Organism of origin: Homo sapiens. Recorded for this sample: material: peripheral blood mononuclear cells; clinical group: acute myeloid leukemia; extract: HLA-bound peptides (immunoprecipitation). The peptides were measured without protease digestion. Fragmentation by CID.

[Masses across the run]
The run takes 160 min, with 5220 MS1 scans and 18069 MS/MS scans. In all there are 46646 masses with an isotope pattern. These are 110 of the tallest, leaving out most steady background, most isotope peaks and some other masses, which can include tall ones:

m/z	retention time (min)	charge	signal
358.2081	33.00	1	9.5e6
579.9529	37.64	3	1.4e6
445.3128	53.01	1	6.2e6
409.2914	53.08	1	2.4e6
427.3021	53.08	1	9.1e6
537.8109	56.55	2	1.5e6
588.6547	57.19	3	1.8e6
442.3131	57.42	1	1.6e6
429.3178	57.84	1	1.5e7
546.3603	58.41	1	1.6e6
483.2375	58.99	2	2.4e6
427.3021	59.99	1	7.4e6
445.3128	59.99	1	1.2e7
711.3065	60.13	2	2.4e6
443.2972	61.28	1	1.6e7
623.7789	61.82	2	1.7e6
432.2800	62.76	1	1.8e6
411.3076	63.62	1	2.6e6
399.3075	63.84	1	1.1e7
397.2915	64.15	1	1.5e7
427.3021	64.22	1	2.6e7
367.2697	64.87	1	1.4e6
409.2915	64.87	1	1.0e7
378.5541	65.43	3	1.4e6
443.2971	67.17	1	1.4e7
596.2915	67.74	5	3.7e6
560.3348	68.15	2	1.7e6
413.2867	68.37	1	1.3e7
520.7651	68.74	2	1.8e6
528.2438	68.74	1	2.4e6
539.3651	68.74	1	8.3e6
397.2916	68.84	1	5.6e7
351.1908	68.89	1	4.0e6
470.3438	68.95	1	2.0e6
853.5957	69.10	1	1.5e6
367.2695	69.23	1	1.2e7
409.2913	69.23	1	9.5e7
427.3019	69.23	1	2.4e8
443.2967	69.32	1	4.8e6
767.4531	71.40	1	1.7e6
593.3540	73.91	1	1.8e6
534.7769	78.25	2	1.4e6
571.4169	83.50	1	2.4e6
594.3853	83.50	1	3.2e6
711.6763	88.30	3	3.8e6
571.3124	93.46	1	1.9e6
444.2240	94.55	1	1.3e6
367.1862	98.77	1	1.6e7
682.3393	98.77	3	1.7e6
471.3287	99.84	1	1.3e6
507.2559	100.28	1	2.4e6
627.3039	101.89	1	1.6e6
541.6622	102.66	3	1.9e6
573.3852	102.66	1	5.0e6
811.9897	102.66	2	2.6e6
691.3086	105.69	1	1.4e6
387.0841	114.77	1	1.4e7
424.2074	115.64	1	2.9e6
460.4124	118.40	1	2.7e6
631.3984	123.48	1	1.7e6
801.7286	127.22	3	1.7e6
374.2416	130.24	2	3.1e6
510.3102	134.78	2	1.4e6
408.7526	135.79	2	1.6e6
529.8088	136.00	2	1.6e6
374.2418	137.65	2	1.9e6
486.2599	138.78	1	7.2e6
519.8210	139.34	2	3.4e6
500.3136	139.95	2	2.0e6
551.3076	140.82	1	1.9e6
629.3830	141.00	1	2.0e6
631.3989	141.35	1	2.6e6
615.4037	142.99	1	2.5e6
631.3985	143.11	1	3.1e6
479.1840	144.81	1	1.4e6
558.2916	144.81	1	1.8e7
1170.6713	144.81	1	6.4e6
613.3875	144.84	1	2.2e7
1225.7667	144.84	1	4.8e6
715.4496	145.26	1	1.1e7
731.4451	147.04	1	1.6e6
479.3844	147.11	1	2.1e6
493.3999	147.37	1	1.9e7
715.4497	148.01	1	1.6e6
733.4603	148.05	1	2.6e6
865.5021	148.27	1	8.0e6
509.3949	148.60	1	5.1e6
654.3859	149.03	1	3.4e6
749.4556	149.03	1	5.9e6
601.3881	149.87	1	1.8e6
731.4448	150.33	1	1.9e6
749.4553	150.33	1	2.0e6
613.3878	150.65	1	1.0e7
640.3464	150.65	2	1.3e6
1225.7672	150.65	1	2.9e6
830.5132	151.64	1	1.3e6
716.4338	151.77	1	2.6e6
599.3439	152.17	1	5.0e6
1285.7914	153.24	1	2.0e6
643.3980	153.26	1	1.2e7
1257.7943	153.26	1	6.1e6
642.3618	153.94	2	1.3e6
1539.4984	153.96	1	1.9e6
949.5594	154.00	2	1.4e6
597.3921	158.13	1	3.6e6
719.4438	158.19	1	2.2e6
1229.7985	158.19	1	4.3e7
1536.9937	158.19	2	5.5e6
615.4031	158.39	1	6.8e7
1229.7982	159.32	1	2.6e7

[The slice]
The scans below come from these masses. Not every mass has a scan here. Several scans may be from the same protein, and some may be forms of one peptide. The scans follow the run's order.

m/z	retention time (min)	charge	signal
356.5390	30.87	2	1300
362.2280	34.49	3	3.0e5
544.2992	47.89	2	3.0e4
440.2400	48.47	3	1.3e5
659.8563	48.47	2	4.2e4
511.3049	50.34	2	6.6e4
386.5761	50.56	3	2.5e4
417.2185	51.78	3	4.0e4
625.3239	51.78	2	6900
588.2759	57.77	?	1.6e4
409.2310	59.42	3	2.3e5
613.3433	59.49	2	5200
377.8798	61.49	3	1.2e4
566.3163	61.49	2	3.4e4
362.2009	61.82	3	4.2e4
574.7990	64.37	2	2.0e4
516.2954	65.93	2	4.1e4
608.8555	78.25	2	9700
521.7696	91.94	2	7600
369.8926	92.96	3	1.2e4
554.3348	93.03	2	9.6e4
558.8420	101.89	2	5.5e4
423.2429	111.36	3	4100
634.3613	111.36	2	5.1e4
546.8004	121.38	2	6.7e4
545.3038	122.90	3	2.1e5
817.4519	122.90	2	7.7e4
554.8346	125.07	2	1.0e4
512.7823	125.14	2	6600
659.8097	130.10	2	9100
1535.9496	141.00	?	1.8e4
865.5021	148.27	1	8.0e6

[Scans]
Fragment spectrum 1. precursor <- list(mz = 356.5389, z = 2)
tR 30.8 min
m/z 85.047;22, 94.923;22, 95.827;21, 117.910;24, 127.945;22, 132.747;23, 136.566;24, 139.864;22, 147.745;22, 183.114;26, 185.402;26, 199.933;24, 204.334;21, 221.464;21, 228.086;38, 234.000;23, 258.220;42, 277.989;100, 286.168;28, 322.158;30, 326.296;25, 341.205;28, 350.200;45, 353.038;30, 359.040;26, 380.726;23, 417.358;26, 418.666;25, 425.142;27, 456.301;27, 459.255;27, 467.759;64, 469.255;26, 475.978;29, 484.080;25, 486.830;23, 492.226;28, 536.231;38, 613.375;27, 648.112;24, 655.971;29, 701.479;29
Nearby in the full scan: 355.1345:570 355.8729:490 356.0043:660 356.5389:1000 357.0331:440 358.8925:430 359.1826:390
Leading candidate: none found

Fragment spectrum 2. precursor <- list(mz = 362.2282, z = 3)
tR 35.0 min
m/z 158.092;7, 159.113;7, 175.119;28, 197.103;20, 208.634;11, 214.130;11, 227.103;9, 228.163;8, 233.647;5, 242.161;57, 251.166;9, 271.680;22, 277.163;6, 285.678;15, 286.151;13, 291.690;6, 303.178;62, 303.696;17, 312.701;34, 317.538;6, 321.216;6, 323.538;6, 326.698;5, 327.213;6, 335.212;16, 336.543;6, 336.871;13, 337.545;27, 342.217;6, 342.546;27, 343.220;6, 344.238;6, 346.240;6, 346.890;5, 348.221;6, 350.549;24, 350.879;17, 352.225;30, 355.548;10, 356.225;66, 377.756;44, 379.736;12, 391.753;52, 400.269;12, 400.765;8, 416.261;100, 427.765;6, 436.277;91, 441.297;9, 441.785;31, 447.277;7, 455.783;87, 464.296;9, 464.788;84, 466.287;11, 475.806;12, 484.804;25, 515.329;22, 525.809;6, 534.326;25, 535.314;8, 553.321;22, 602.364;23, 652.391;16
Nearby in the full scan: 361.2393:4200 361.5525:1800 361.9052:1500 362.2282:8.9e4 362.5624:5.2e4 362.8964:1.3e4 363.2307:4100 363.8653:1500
Leading candidate: GRLRSVIQR (99%)
Identified fragments: {"y_1": 175.119, "y_2": 303.178, "y_3": 416.261, "y_3++": 208.634, "y_4": 515.329, "y_5": 602.364, "y_6++": 379.736, "y_7++": 436.277, "y_8+++": 343.220, "b_2": 214.130, "b_3": 327.213, "b_4++": 242.161, "b_5++": 285.678, "b_6++": 335.212, "b_7++": 391.753, "b_8++": 455.783, "y_1-NH3": 158.092, "y_2-NH3": 286.151, "y_7-NH3++": 427.765, "b_2-NH3": 197.103, "b_4-NH3": 466.287, "b_4-NH3++": 233.647, "b_5-NH3": 553.321, "b_5-NH3++": 277.163, "b_6-NH3": 652.391, "b_6-NH3++": 326.698, "prec-H2O+++": 356.225}

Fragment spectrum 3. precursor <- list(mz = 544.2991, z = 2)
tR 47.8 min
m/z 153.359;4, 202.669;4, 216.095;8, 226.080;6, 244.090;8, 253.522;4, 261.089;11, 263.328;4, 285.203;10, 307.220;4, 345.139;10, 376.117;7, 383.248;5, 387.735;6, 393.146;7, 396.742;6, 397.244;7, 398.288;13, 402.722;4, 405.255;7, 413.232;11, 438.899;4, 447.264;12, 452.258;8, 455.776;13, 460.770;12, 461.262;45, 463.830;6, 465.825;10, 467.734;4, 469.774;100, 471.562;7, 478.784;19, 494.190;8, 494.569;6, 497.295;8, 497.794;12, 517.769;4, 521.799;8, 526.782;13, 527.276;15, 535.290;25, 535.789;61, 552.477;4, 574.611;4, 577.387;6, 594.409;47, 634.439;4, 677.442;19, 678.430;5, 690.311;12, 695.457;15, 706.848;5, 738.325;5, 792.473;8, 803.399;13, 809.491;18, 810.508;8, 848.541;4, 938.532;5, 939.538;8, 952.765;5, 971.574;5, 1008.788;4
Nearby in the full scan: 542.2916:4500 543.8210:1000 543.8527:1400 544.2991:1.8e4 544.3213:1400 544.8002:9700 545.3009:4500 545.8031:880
Leading candidate: KRLPVTNEM (99%)
Identified fragments: {"y_3": 393.146, "y_4": 494.190, "y_6": 690.311, "y_7": 803.399, "b_2": 285.203, "b_3": 398.288, "b_5": 594.409, "b_6": 695.457, "b_7": 809.491, "b_7++": 405.255, "b_8": 938.532, "b_8++": 469.774, "y_2-H2O": 261.089, "y_3-NH3": 376.117, "b_5-NH3": 577.387, "b_6-H2O": 677.442, "b_6-NH3": 678.430, "b_7-NH3": 792.473, "b_7-NH3++": 396.742, "b_8-H2O++": 460.770, "b_8-NH3++": 461.262, "prec-H2O++": 535.290, "prec-NH3++": 535.789, "int TNE": 345.139}

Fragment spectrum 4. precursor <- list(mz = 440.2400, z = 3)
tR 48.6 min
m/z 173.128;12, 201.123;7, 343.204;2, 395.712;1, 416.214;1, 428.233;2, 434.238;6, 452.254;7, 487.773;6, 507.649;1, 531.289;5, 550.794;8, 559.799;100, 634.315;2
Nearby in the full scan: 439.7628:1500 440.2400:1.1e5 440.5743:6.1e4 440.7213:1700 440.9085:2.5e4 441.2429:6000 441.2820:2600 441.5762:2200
Leading candidate: SLLSAGRARCVW (90%); alternatively SLGSALRPSTSRS (5%)
Another sequence also explains some of the peaks.
Identified fragments for the first candidate: {"y_5": 634.315, "y_6++": 395.712, "y_10++": 559.799, "b_2": 201.123, "b_7++": 343.204, "y_10-H2O++": 550.794, "a_2": 173.128, "prec-H2O+++": 434.238}

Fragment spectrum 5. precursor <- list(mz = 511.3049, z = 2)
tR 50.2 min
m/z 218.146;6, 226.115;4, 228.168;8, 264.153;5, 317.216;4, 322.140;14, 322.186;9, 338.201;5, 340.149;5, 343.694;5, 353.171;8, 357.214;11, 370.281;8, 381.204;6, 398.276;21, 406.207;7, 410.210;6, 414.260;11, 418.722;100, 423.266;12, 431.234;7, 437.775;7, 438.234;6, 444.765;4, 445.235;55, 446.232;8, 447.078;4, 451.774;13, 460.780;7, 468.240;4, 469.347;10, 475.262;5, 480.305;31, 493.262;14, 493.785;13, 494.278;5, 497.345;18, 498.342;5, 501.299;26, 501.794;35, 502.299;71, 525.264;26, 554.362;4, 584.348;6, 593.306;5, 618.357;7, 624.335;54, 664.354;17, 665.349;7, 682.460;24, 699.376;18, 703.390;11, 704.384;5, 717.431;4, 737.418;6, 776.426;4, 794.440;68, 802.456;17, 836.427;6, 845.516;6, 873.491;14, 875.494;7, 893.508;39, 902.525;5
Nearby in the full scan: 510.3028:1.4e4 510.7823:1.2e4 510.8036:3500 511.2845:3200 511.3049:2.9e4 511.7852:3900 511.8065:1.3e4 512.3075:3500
Leading candidate: KVGIVGKYGT (99%)
Identified fragments: {"y_3": 340.149, "y_4": 468.240, "y_5": 525.264, "y_6": 624.335, "y_7": 737.418, "y_8": 794.440, "y_9": 893.508, "b_2": 228.168, "b_4": 398.276, "b_5": 497.345, "b_6": 554.362, "b_7": 682.460, "b_8": 845.516, "b_8++": 423.266, "b_9++": 451.774, "y_3-H2O": 322.140, "y_8-H2O": 776.426, "y_9-H2O": 875.494, "b_8-H2O++": 414.260, "a_4": 370.281, "a_5": 469.347, "prec-H2O++": 502.299, "int GKYG": 406.207}

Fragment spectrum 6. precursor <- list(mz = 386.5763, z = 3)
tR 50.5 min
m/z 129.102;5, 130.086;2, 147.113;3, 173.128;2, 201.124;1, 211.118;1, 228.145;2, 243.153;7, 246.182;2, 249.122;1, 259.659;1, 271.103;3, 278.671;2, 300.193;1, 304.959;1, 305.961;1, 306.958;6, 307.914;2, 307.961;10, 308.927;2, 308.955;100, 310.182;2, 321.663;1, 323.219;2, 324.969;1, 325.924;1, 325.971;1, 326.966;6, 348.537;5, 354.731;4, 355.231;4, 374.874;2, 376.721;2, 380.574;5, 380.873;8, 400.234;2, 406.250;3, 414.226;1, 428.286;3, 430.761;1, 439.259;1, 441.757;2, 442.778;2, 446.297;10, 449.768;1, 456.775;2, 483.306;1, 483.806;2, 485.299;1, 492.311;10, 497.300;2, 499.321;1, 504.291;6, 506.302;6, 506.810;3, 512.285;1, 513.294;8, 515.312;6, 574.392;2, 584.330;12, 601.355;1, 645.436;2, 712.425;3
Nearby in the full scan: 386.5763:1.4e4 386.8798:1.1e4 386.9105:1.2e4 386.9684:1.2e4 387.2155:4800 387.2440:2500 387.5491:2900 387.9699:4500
Leading candidate: ARWVAKSLVK (99%)
Identified fragments: {"y_1": 147.113, "y_2": 246.182, "y_4": 446.297, "y_5": 574.392, "y_6": 645.436, "y_6++": 323.219, "b_2": 228.145, "b_3": 414.226, "b_4": 513.294, "b_5": 584.330, "b_6": 712.425, "b_7++": 400.234, "b_8++": 456.775, "y_1-H2O": 129.102, "y_1-NH3": 130.086, "y_4-H2O": 428.286, "b_2-NH3": 211.118, "b_9-H2O++": 497.300, "a_4": 485.299, "prec-H2O+++": 380.574, "int SLV": 300.193}

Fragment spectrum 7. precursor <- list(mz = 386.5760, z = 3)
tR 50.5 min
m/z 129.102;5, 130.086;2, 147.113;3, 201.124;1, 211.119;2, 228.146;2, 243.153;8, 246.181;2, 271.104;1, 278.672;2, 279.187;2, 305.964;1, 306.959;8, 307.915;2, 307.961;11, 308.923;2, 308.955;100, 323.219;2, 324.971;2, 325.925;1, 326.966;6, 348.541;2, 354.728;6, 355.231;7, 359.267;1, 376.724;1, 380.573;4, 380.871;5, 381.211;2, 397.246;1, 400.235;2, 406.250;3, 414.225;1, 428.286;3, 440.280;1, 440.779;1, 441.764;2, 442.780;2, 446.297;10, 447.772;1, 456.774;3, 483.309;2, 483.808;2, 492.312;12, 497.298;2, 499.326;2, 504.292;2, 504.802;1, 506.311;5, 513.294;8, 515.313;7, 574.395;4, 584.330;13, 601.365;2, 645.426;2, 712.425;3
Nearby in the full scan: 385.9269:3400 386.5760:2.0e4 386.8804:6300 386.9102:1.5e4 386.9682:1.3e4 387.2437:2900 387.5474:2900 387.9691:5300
Same precursor as scan 6 and at about the same time. The peaks in common include scan 6's b_7++, b_8++, y_1, y_2, y_4, y_5, y_6 and y_6++.
Leading candidate: ARWVAKSLVK (99%)
Identified fragments: {"y_1": 147.113, "y_2": 246.181, "y_3": 359.267, "y_4": 446.297, "y_5": 574.395, "y_6": 645.426, "y_6++": 323.219, "b_2": 228.146, "b_3": 414.225, "b_4": 513.294, "b_5": 584.330, "b_6": 712.425, "b_7++": 400.235, "b_8++": 456.774, "b_9++": 506.311, "y_1-H2O": 129.102, "y_1-NH3": 130.086, "y_4-H2O": 428.286, "y_5-NH3++": 279.187, "b_2-NH3": 211.119, "b_8-H2O++": 447.772, "b_9-H2O++": 497.298, "prec-H2O+++": 380.573}

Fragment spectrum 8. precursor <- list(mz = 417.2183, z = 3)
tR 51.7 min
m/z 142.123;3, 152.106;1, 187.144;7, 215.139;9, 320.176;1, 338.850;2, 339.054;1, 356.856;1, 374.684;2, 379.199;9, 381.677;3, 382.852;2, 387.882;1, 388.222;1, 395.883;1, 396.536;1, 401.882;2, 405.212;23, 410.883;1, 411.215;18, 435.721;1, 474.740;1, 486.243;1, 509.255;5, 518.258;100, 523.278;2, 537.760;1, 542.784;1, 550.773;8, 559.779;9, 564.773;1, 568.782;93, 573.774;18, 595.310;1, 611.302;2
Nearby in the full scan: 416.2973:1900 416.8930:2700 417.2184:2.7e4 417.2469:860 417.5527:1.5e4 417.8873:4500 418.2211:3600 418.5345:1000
Leading candidate: ITSSIHSKETF (99%)
Identified fragments: {"y_5": 611.302, "y_6++": 374.684, "y_8++": 474.740, "y_9++": 518.258, "y_10++": 568.782, "b_2": 215.139, "b_6++": 320.176, "b_10++": 542.784, "y_9-H2O++": 509.255, "y_10-H2O++": 559.779, "a_2": 187.144, "prec-H2O+++": 411.215}

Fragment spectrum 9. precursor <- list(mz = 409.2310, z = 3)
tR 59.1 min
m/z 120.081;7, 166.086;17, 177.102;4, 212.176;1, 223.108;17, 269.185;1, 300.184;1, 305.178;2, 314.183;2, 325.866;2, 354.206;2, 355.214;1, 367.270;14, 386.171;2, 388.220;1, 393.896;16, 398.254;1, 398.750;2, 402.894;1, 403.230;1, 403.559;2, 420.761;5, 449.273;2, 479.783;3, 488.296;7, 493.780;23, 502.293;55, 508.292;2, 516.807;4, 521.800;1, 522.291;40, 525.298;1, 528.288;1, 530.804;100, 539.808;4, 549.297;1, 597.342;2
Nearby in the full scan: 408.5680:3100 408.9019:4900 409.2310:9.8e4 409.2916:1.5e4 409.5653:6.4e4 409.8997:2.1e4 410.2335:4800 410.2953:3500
Leading candidate: KRQGRTLYGF (90%)
Identified fragments: {"y_1": 166.086, "y_2": 223.108, "y_3": 386.171, "y_9++": 549.297, "b_7++": 420.761, "b_8++": 502.293, "b_9++": 530.804, "b_6-H2O++": 355.214, "b_8-NH3++": 493.780, "b_9-H2O++": 521.800, "b_9-NH3++": 522.291, "prec-H2O+++": 403.230, "prec-NH3+++": 403.559, "immonium F": 120.081}

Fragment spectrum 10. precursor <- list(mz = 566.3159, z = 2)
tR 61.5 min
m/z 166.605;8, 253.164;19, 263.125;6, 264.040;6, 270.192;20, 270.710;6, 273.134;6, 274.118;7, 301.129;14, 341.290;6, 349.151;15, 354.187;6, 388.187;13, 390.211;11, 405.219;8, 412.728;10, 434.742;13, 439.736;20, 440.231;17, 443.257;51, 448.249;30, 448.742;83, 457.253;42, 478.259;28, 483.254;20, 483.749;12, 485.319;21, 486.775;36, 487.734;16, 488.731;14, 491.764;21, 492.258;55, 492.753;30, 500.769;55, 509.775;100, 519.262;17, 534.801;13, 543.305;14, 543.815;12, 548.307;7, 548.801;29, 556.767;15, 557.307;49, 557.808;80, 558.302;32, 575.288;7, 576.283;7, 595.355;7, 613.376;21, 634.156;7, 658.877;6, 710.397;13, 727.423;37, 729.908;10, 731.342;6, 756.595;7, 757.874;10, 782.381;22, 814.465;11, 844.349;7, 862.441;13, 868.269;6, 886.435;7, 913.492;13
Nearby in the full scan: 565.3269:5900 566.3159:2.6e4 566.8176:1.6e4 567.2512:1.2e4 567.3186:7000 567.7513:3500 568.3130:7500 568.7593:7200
Leading candidate: IRSKQNWSL (99%)
Identified fragments: {"y_4": 519.262, "y_7": 862.441, "y_8++": 509.775, "b_2": 270.192, "b_4": 485.319, "b_5": 613.376, "b_6": 727.423, "b_7": 913.492, "b_7++": 457.253, "b_8++": 500.769, "b_2-NH3": 253.164, "b_6-NH3": 710.397, "b_7-H2O++": 448.249, "b_7-NH3++": 448.742, "b_8-H2O++": 491.764, "b_8-NH3++": 492.258, "prec-H2O++": 557.307, "prec-NH3++": 557.808, "int NW-CO": 273.134, "int WS": 274.118, "int NW": 301.129}

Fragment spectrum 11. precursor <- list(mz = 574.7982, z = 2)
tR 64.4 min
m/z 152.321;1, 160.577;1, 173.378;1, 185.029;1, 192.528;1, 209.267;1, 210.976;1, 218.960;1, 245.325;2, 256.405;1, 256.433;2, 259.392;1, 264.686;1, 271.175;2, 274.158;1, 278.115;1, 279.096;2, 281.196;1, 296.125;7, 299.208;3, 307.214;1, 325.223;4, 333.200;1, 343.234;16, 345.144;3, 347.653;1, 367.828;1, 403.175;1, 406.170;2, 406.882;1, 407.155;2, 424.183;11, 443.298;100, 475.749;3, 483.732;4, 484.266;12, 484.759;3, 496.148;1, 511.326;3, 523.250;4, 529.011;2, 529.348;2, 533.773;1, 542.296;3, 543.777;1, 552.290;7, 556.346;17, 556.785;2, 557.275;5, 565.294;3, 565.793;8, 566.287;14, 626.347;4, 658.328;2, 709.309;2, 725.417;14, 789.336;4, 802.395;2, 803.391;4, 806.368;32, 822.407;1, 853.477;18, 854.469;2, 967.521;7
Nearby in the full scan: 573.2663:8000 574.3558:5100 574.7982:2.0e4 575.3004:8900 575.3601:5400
Leading candidate: KTLPADVQNY (99%)
Identified fragments: {"y_2": 296.125, "y_3": 424.183, "y_4": 523.250, "y_6": 709.309, "y_7": 806.368, "b_3": 343.234, "b_5": 511.326, "b_6": 626.347, "b_7": 725.417, "b_8": 853.477, "b_9": 967.521, "b_9++": 484.266, "y_2-H2O": 278.115, "y_2-NH3": 279.096, "y_3-H2O": 406.170, "y_3-NH3": 407.155, "y_7-NH3": 789.336, "b_3-H2O": 325.223, "b_9-NH3++": 475.749, "prec-H2O++": 565.793, "prec-NH3++": 566.287}

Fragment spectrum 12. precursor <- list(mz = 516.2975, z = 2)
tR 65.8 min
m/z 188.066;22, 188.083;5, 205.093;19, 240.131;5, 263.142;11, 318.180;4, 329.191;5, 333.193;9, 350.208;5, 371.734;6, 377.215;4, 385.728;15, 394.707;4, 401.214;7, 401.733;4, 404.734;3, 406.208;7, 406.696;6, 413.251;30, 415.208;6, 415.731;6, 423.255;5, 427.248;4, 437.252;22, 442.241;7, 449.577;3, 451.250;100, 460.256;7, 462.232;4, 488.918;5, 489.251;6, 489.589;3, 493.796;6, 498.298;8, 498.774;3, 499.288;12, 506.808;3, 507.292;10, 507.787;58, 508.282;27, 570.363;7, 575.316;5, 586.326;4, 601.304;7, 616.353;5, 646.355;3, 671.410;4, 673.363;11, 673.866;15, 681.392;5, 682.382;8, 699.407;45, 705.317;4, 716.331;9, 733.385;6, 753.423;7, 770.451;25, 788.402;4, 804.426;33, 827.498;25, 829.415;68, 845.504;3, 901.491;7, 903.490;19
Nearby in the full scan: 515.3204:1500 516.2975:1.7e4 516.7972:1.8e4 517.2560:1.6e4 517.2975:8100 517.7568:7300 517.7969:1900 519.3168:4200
Leading candidate: KVASALEKW (99%)
Identified fragments: {"y_2": 333.193, "y_3": 462.232, "y_4": 575.316, "y_5": 646.355, "y_6": 733.385, "y_7": 804.426, "y_8": 903.490, "b_6": 570.363, "b_7": 699.407, "b_7++": 350.208, "b_8": 827.498, "b_7-H2O": 681.392, "b_7-NH3": 682.382, "a_7": 671.410, "prec-H2O++": 507.292, "prec-NH3++": 507.787}
Likely also present: ATRSGQDLW, charge 2, m/z 517.26; its peaks: y_2 318.180, b_3 329.191, b_6 601.304, y_6 705.317, b_7 716.331, b_8 829.415

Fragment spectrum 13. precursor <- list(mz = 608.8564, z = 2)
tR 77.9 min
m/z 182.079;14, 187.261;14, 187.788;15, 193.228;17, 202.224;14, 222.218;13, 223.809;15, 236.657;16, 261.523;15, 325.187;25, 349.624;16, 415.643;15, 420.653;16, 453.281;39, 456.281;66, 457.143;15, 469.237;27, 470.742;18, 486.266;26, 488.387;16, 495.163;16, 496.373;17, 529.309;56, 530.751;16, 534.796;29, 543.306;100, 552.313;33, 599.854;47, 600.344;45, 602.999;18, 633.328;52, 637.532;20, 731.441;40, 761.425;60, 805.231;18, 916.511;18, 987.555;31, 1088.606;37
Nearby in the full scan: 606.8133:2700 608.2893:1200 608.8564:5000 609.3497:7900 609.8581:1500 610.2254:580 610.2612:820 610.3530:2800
Leading candidate: KTANAFKPNIL (99%)
Identified fragments: {"y_4": 456.281, "y_6": 731.441, "y_8": 916.511, "y_9": 987.555, "y_10": 1088.606, "b_5": 486.266, "b_6": 633.328, "b_7": 761.425, "b_10++": 543.306, "b_5-NH3": 469.237, "b_10-NH3++": 534.796, "prec-H2O++": 599.854, "prec-NH3++": 600.344, "int PNI": 325.187, "int KPNI": 453.281}

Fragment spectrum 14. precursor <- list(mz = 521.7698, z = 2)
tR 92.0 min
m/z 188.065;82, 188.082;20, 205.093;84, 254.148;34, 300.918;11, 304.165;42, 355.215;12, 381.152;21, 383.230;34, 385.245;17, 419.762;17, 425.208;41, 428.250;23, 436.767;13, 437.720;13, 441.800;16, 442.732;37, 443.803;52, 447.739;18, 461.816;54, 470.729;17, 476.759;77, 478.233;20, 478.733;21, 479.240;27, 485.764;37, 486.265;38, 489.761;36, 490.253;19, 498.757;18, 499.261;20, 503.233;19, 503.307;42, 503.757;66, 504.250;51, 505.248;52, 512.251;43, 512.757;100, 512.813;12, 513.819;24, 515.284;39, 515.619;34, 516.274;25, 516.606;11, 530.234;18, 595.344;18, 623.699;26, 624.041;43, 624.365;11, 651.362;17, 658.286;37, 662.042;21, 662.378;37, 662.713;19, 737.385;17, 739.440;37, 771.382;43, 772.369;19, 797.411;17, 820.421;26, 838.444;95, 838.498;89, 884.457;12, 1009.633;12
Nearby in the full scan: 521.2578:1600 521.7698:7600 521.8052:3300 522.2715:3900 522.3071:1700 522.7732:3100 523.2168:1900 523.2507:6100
Leading candidate: GTLLQHSTW (99%)
Identified fragments: {"y_1": 205.093, "y_4": 530.234, "y_5": 658.286, "y_6": 771.382, "y_7": 884.457, "y_7++": 442.732, "b_4": 385.245, "b_7": 737.385, "b_8": 838.444, "b_3-H2O": 254.148, "b_8-H2O": 820.421, "prec-H2O++": 512.757}

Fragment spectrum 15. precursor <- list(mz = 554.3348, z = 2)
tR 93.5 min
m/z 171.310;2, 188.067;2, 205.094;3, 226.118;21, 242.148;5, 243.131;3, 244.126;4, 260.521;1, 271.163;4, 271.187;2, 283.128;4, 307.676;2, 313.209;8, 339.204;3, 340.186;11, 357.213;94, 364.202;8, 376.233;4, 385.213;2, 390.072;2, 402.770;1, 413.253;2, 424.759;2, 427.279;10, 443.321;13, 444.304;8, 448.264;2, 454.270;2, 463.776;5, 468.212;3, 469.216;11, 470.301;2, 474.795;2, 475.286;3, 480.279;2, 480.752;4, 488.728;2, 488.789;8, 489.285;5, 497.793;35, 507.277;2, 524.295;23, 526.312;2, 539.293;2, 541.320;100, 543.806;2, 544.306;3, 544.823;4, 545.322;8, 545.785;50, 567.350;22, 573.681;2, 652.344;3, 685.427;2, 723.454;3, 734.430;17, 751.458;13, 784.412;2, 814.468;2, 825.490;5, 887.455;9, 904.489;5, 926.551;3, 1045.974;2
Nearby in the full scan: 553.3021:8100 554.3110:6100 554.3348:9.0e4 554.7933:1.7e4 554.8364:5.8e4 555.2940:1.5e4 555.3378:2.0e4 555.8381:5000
Leading candidate: RRLDPIPQL (90%)
Identified fragments: {"y_3": 357.213, "y_4": 470.301, "y_5": 567.350, "b_2": 313.209, "b_4": 541.320, "b_4++": 271.163, "b_6": 751.458, "b_6++": 376.233, "b_7++": 424.759, "b_8++": 488.789, "y_2-H2O": 242.148, "y_2-NH3": 243.131, "y_3-H2O": 339.204, "y_3-NH3": 340.186, "b_4-NH3": 524.295, "b_6-NH3": 734.430, "b_8-NH3++": 480.279, "int PQ": 226.118}

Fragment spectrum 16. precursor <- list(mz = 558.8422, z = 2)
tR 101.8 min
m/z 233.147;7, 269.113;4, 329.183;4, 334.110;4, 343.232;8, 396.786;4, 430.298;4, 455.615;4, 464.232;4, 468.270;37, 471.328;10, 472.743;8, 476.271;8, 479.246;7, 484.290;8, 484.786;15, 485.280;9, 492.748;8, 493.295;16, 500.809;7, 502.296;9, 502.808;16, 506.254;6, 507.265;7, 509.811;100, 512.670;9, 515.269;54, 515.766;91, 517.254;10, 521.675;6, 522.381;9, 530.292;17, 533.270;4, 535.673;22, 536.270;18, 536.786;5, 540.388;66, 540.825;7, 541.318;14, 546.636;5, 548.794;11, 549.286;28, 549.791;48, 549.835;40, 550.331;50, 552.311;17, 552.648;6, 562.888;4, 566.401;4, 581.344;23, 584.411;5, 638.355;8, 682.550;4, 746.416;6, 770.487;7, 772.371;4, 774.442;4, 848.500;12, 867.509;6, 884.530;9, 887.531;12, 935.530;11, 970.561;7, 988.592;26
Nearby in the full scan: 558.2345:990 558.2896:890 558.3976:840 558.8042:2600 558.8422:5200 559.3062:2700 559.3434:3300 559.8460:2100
Leading candidate: KTIKLWNTL (99%)
Identified fragments: {"y_2": 233.147, "y_4": 533.270, "y_6": 774.442, "y_7": 887.531, "y_8": 988.592, "b_3": 343.232, "b_4": 471.328, "b_5": 584.411, "b_6": 770.487, "b_7": 884.530, "b_8++": 493.295, "y_3-H2O": 329.183, "y_8-H2O": 970.561, "b_5-H2O": 566.401, "b_7-NH3": 867.509, "b_8-H2O++": 484.290, "b_8-NH3++": 484.786, "prec-H2O++": 549.835, "prec-NH3++": 550.331}

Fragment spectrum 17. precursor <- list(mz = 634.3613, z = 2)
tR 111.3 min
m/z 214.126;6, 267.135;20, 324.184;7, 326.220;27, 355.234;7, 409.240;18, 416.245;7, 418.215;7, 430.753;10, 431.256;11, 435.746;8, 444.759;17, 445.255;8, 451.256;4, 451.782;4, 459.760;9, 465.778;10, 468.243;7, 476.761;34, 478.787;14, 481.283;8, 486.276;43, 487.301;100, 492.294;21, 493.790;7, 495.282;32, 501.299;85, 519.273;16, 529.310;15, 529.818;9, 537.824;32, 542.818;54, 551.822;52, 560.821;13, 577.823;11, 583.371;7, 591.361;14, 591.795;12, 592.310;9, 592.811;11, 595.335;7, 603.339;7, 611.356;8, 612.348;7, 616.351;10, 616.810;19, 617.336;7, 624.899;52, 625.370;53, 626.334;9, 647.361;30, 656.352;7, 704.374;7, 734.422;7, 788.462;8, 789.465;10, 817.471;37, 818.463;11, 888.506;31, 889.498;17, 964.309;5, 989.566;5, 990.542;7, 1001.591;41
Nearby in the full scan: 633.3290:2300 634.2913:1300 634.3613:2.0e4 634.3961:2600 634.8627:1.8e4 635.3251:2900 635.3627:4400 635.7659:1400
Leading candidate: GRFGTKGLAITF (99%)
Identified fragments: {"y_2": 267.135, "y_4": 451.256, "b_2": 214.126, "b_4": 418.215, "b_5": 519.273, "b_6": 647.361, "b_6++": 324.184, "b_7": 704.374, "b_8": 817.471, "b_8++": 409.240, "b_9": 888.506, "b_9++": 444.759, "b_10": 1001.591, "b_10++": 501.299, "b_11++": 551.822, "y_6-H2O": 603.339, "y_9-H2O": 889.498, "y_9-H2O++": 445.255, "b_9-H2O++": 435.746, "b_10-H2O++": 492.294, "b_11-H2O++": 542.818, "int GLAI": 355.234}

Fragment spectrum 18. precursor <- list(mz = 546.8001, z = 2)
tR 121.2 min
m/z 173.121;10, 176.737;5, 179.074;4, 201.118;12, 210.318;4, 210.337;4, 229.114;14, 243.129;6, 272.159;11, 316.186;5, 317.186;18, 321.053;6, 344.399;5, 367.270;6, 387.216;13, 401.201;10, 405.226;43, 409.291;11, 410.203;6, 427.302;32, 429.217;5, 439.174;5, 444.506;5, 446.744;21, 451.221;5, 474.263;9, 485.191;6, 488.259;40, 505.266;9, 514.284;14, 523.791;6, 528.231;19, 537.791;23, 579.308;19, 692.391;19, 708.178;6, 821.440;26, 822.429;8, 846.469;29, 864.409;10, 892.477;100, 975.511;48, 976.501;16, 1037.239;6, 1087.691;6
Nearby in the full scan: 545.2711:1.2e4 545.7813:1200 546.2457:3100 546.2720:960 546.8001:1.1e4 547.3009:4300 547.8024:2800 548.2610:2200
Leading candidate: SLAELKGFEV (99%)
Identified fragments: {"y_4": 451.221, "y_5": 579.308, "y_6": 692.391, "y_7": 821.440, "y_8": 892.477, "y_8++": 446.744, "b_3": 272.159, "b_4": 401.201, "b_5": 514.284, "b_8": 846.469, "b_9": 975.511, "b_9++": 488.259, "y_2-H2O": 229.114, "prec-H2O++": 537.791}

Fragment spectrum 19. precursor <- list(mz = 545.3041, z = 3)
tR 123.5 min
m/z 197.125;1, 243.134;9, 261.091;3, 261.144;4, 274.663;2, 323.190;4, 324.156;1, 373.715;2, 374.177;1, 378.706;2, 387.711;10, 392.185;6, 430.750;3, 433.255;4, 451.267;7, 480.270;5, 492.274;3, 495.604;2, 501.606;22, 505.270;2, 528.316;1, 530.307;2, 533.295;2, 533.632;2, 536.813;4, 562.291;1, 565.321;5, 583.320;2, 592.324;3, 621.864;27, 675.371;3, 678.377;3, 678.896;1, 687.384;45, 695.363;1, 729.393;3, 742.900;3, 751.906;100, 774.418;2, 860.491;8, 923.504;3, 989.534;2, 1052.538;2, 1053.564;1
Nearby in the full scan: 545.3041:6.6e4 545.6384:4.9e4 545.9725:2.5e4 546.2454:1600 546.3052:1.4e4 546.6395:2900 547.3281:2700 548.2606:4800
Leading candidate: IHSLPPEGKLGIMEL (99%)
Identified fragments: {"y_2": 261.144, "y_3": 392.185, "y_4": 505.270, "y_5": 562.291, "y_6": 675.371, "y_8": 860.491, "y_8++": 430.750, "y_9": 989.534, "y_11++": 592.324, "b_4": 451.267, "b_5++": 274.663, "b_6++": 323.190, "b_7": 774.418, "b_7++": 387.711, "b_9++": 480.270, "b_10++": 536.813, "b_11++": 565.321, "b_12++": 621.864, "b_13++": 687.384, "b_14++": 751.906, "y_2-H2O": 243.134, "y_3-H2O": 374.177, "y_11-H2O++": 583.320, "b_4-H2O": 433.255, "b_5-H2O": 530.307, "b_7-H2O++": 378.706, "b_13-H2O++": 678.377, "b_14-H2O++": 742.900, "int ME": 261.091, "int PPE": 324.156}

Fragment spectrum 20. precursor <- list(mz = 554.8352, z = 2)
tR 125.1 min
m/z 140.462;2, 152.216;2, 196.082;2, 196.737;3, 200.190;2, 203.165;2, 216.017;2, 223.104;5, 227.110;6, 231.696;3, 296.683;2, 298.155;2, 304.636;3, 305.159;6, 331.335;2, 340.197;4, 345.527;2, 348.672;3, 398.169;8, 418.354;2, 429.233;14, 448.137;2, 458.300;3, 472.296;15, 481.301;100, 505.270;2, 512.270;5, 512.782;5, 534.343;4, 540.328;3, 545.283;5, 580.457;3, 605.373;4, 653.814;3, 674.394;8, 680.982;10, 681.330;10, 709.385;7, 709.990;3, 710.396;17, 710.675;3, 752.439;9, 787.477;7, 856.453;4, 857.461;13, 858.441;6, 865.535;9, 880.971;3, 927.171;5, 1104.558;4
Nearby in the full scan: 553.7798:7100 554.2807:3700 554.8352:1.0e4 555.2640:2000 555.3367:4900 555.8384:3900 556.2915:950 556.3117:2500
Leading candidate: SRLFAVIRF (99%)
Identified fragments: {"y_4": 534.343, "y_5": 605.373, "y_6": 752.439, "y_7": 865.535, "b_6": 674.394, "b_7": 787.477, "b_8++": 472.296, "y_2-NH3": 305.159, "b_2-NH3": 227.110, "b_3-NH3": 340.197}

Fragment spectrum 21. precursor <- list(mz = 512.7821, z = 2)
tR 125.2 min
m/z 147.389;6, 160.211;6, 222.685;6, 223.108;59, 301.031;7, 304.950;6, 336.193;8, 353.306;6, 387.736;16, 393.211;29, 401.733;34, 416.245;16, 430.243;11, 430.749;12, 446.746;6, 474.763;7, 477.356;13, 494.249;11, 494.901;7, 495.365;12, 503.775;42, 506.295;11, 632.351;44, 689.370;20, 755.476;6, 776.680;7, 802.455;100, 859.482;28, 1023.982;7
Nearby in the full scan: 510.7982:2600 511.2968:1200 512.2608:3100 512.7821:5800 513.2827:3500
Leading candidate: GRSAFIGIGF (99%)
Identified fragments: {"y_2": 223.108, "y_3": 336.193, "y_4": 393.211, "y_5": 506.295, "b_6": 632.351, "b_7": 689.370, "b_8": 802.455, "b_8++": 401.733, "b_9": 859.482, "b_9++": 430.243, "prec-H2O++": 503.775}

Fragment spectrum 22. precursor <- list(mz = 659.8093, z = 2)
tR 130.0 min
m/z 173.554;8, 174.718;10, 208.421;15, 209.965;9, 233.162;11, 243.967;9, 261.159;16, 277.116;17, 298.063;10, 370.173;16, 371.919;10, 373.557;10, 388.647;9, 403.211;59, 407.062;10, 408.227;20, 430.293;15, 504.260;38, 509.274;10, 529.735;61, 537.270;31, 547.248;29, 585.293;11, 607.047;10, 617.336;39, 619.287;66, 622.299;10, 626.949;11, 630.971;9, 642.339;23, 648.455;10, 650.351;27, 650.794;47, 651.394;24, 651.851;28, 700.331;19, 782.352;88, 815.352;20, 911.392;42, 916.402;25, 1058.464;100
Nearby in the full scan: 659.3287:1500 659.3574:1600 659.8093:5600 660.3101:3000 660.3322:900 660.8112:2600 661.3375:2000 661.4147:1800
Leading candidate: FLFEYDTPRM (99%)
Identified fragments: {"y_3": 403.211, "y_4": 504.260, "y_5": 619.287, "y_6": 782.352, "y_7": 911.392, "y_8": 1058.464, "y_8++": 529.735, "b_2": 261.159, "b_3": 408.227, "b_4": 537.270, "b_5": 700.331, "b_6": 815.352, "b_7": 916.402, "b_9++": 585.293, "a_2": 233.162, "a_4": 509.274, "prec-H2O++": 650.794, "int FE": 277.116}

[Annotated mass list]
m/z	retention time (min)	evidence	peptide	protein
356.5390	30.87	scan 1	unknown	-
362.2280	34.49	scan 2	GRLRSVIQR	PNPLA6
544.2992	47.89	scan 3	KRLPVTNEM	DNM1L
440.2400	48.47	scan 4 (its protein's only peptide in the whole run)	SLLSAGRARCVW	ADAMTS13 (rests on one peptide)
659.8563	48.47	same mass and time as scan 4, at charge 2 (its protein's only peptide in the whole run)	SLLSAGRARCVW	ADAMTS13 (rests on one peptide)
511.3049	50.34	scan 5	KVGIVGKYGT	RPL37A
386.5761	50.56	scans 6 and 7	ARWVAKSLVK	MAT2A (or a close relative)
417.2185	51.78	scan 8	ITSSIHSKETF	POLE
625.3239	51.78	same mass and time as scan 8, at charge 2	ITSSIHSKETF	POLE
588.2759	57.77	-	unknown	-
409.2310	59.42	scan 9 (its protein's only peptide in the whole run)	KRQGRTLYGF	H4C1 (rests on one peptide)
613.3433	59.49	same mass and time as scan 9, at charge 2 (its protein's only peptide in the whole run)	KRQGRTLYGF	H4C1 (rests on one peptide)
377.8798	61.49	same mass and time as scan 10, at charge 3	IRSKQNWSL	RFC1
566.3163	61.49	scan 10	IRSKQNWSL	RFC1
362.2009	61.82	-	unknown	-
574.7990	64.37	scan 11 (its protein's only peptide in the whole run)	KTLPADVQNY	SCAF11 (rests on one peptide)
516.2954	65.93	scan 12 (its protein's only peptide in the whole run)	KVASALEKW	BAZ1B (rests on one peptide)
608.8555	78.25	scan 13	KTANAFKPNIL	ARSD
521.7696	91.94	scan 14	GTLLQHSTW	MON2
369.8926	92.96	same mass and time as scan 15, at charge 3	RRLDPIPQL	SARAF
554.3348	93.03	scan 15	RRLDPIPQL	SARAF
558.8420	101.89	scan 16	KTIKLWNTL	RACK1
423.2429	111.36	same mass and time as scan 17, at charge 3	GRFGTKGLAITF	DDX39B (or a close relative)
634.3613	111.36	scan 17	GRFGTKGLAITF	DDX39B (or a close relative)
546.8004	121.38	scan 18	SLAELKGFEV	POLE
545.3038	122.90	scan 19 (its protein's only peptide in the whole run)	IHSLPPEGKLGIMEL	COX8A (rests on one peptide)
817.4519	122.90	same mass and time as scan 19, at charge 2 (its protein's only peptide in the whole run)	IHSLPPEGKLGIMEL	COX8A (rests on one peptide)
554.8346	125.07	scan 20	SRLFAVIRF	STT3B
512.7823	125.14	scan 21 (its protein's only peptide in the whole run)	GRSAFIGIGF	NECAP1 (rests on one peptide)
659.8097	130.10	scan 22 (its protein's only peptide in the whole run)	FLFEYDTPRM	P2RX1 (rests on one peptide)
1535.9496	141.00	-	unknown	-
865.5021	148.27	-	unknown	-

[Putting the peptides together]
- Scans 8 and 18: 2 peptides of DNA polymerase epsilon catalytic subunit A (POLE, Q07864). These scans cover residues 964-973 and 1890-1900 of its 2286 residues.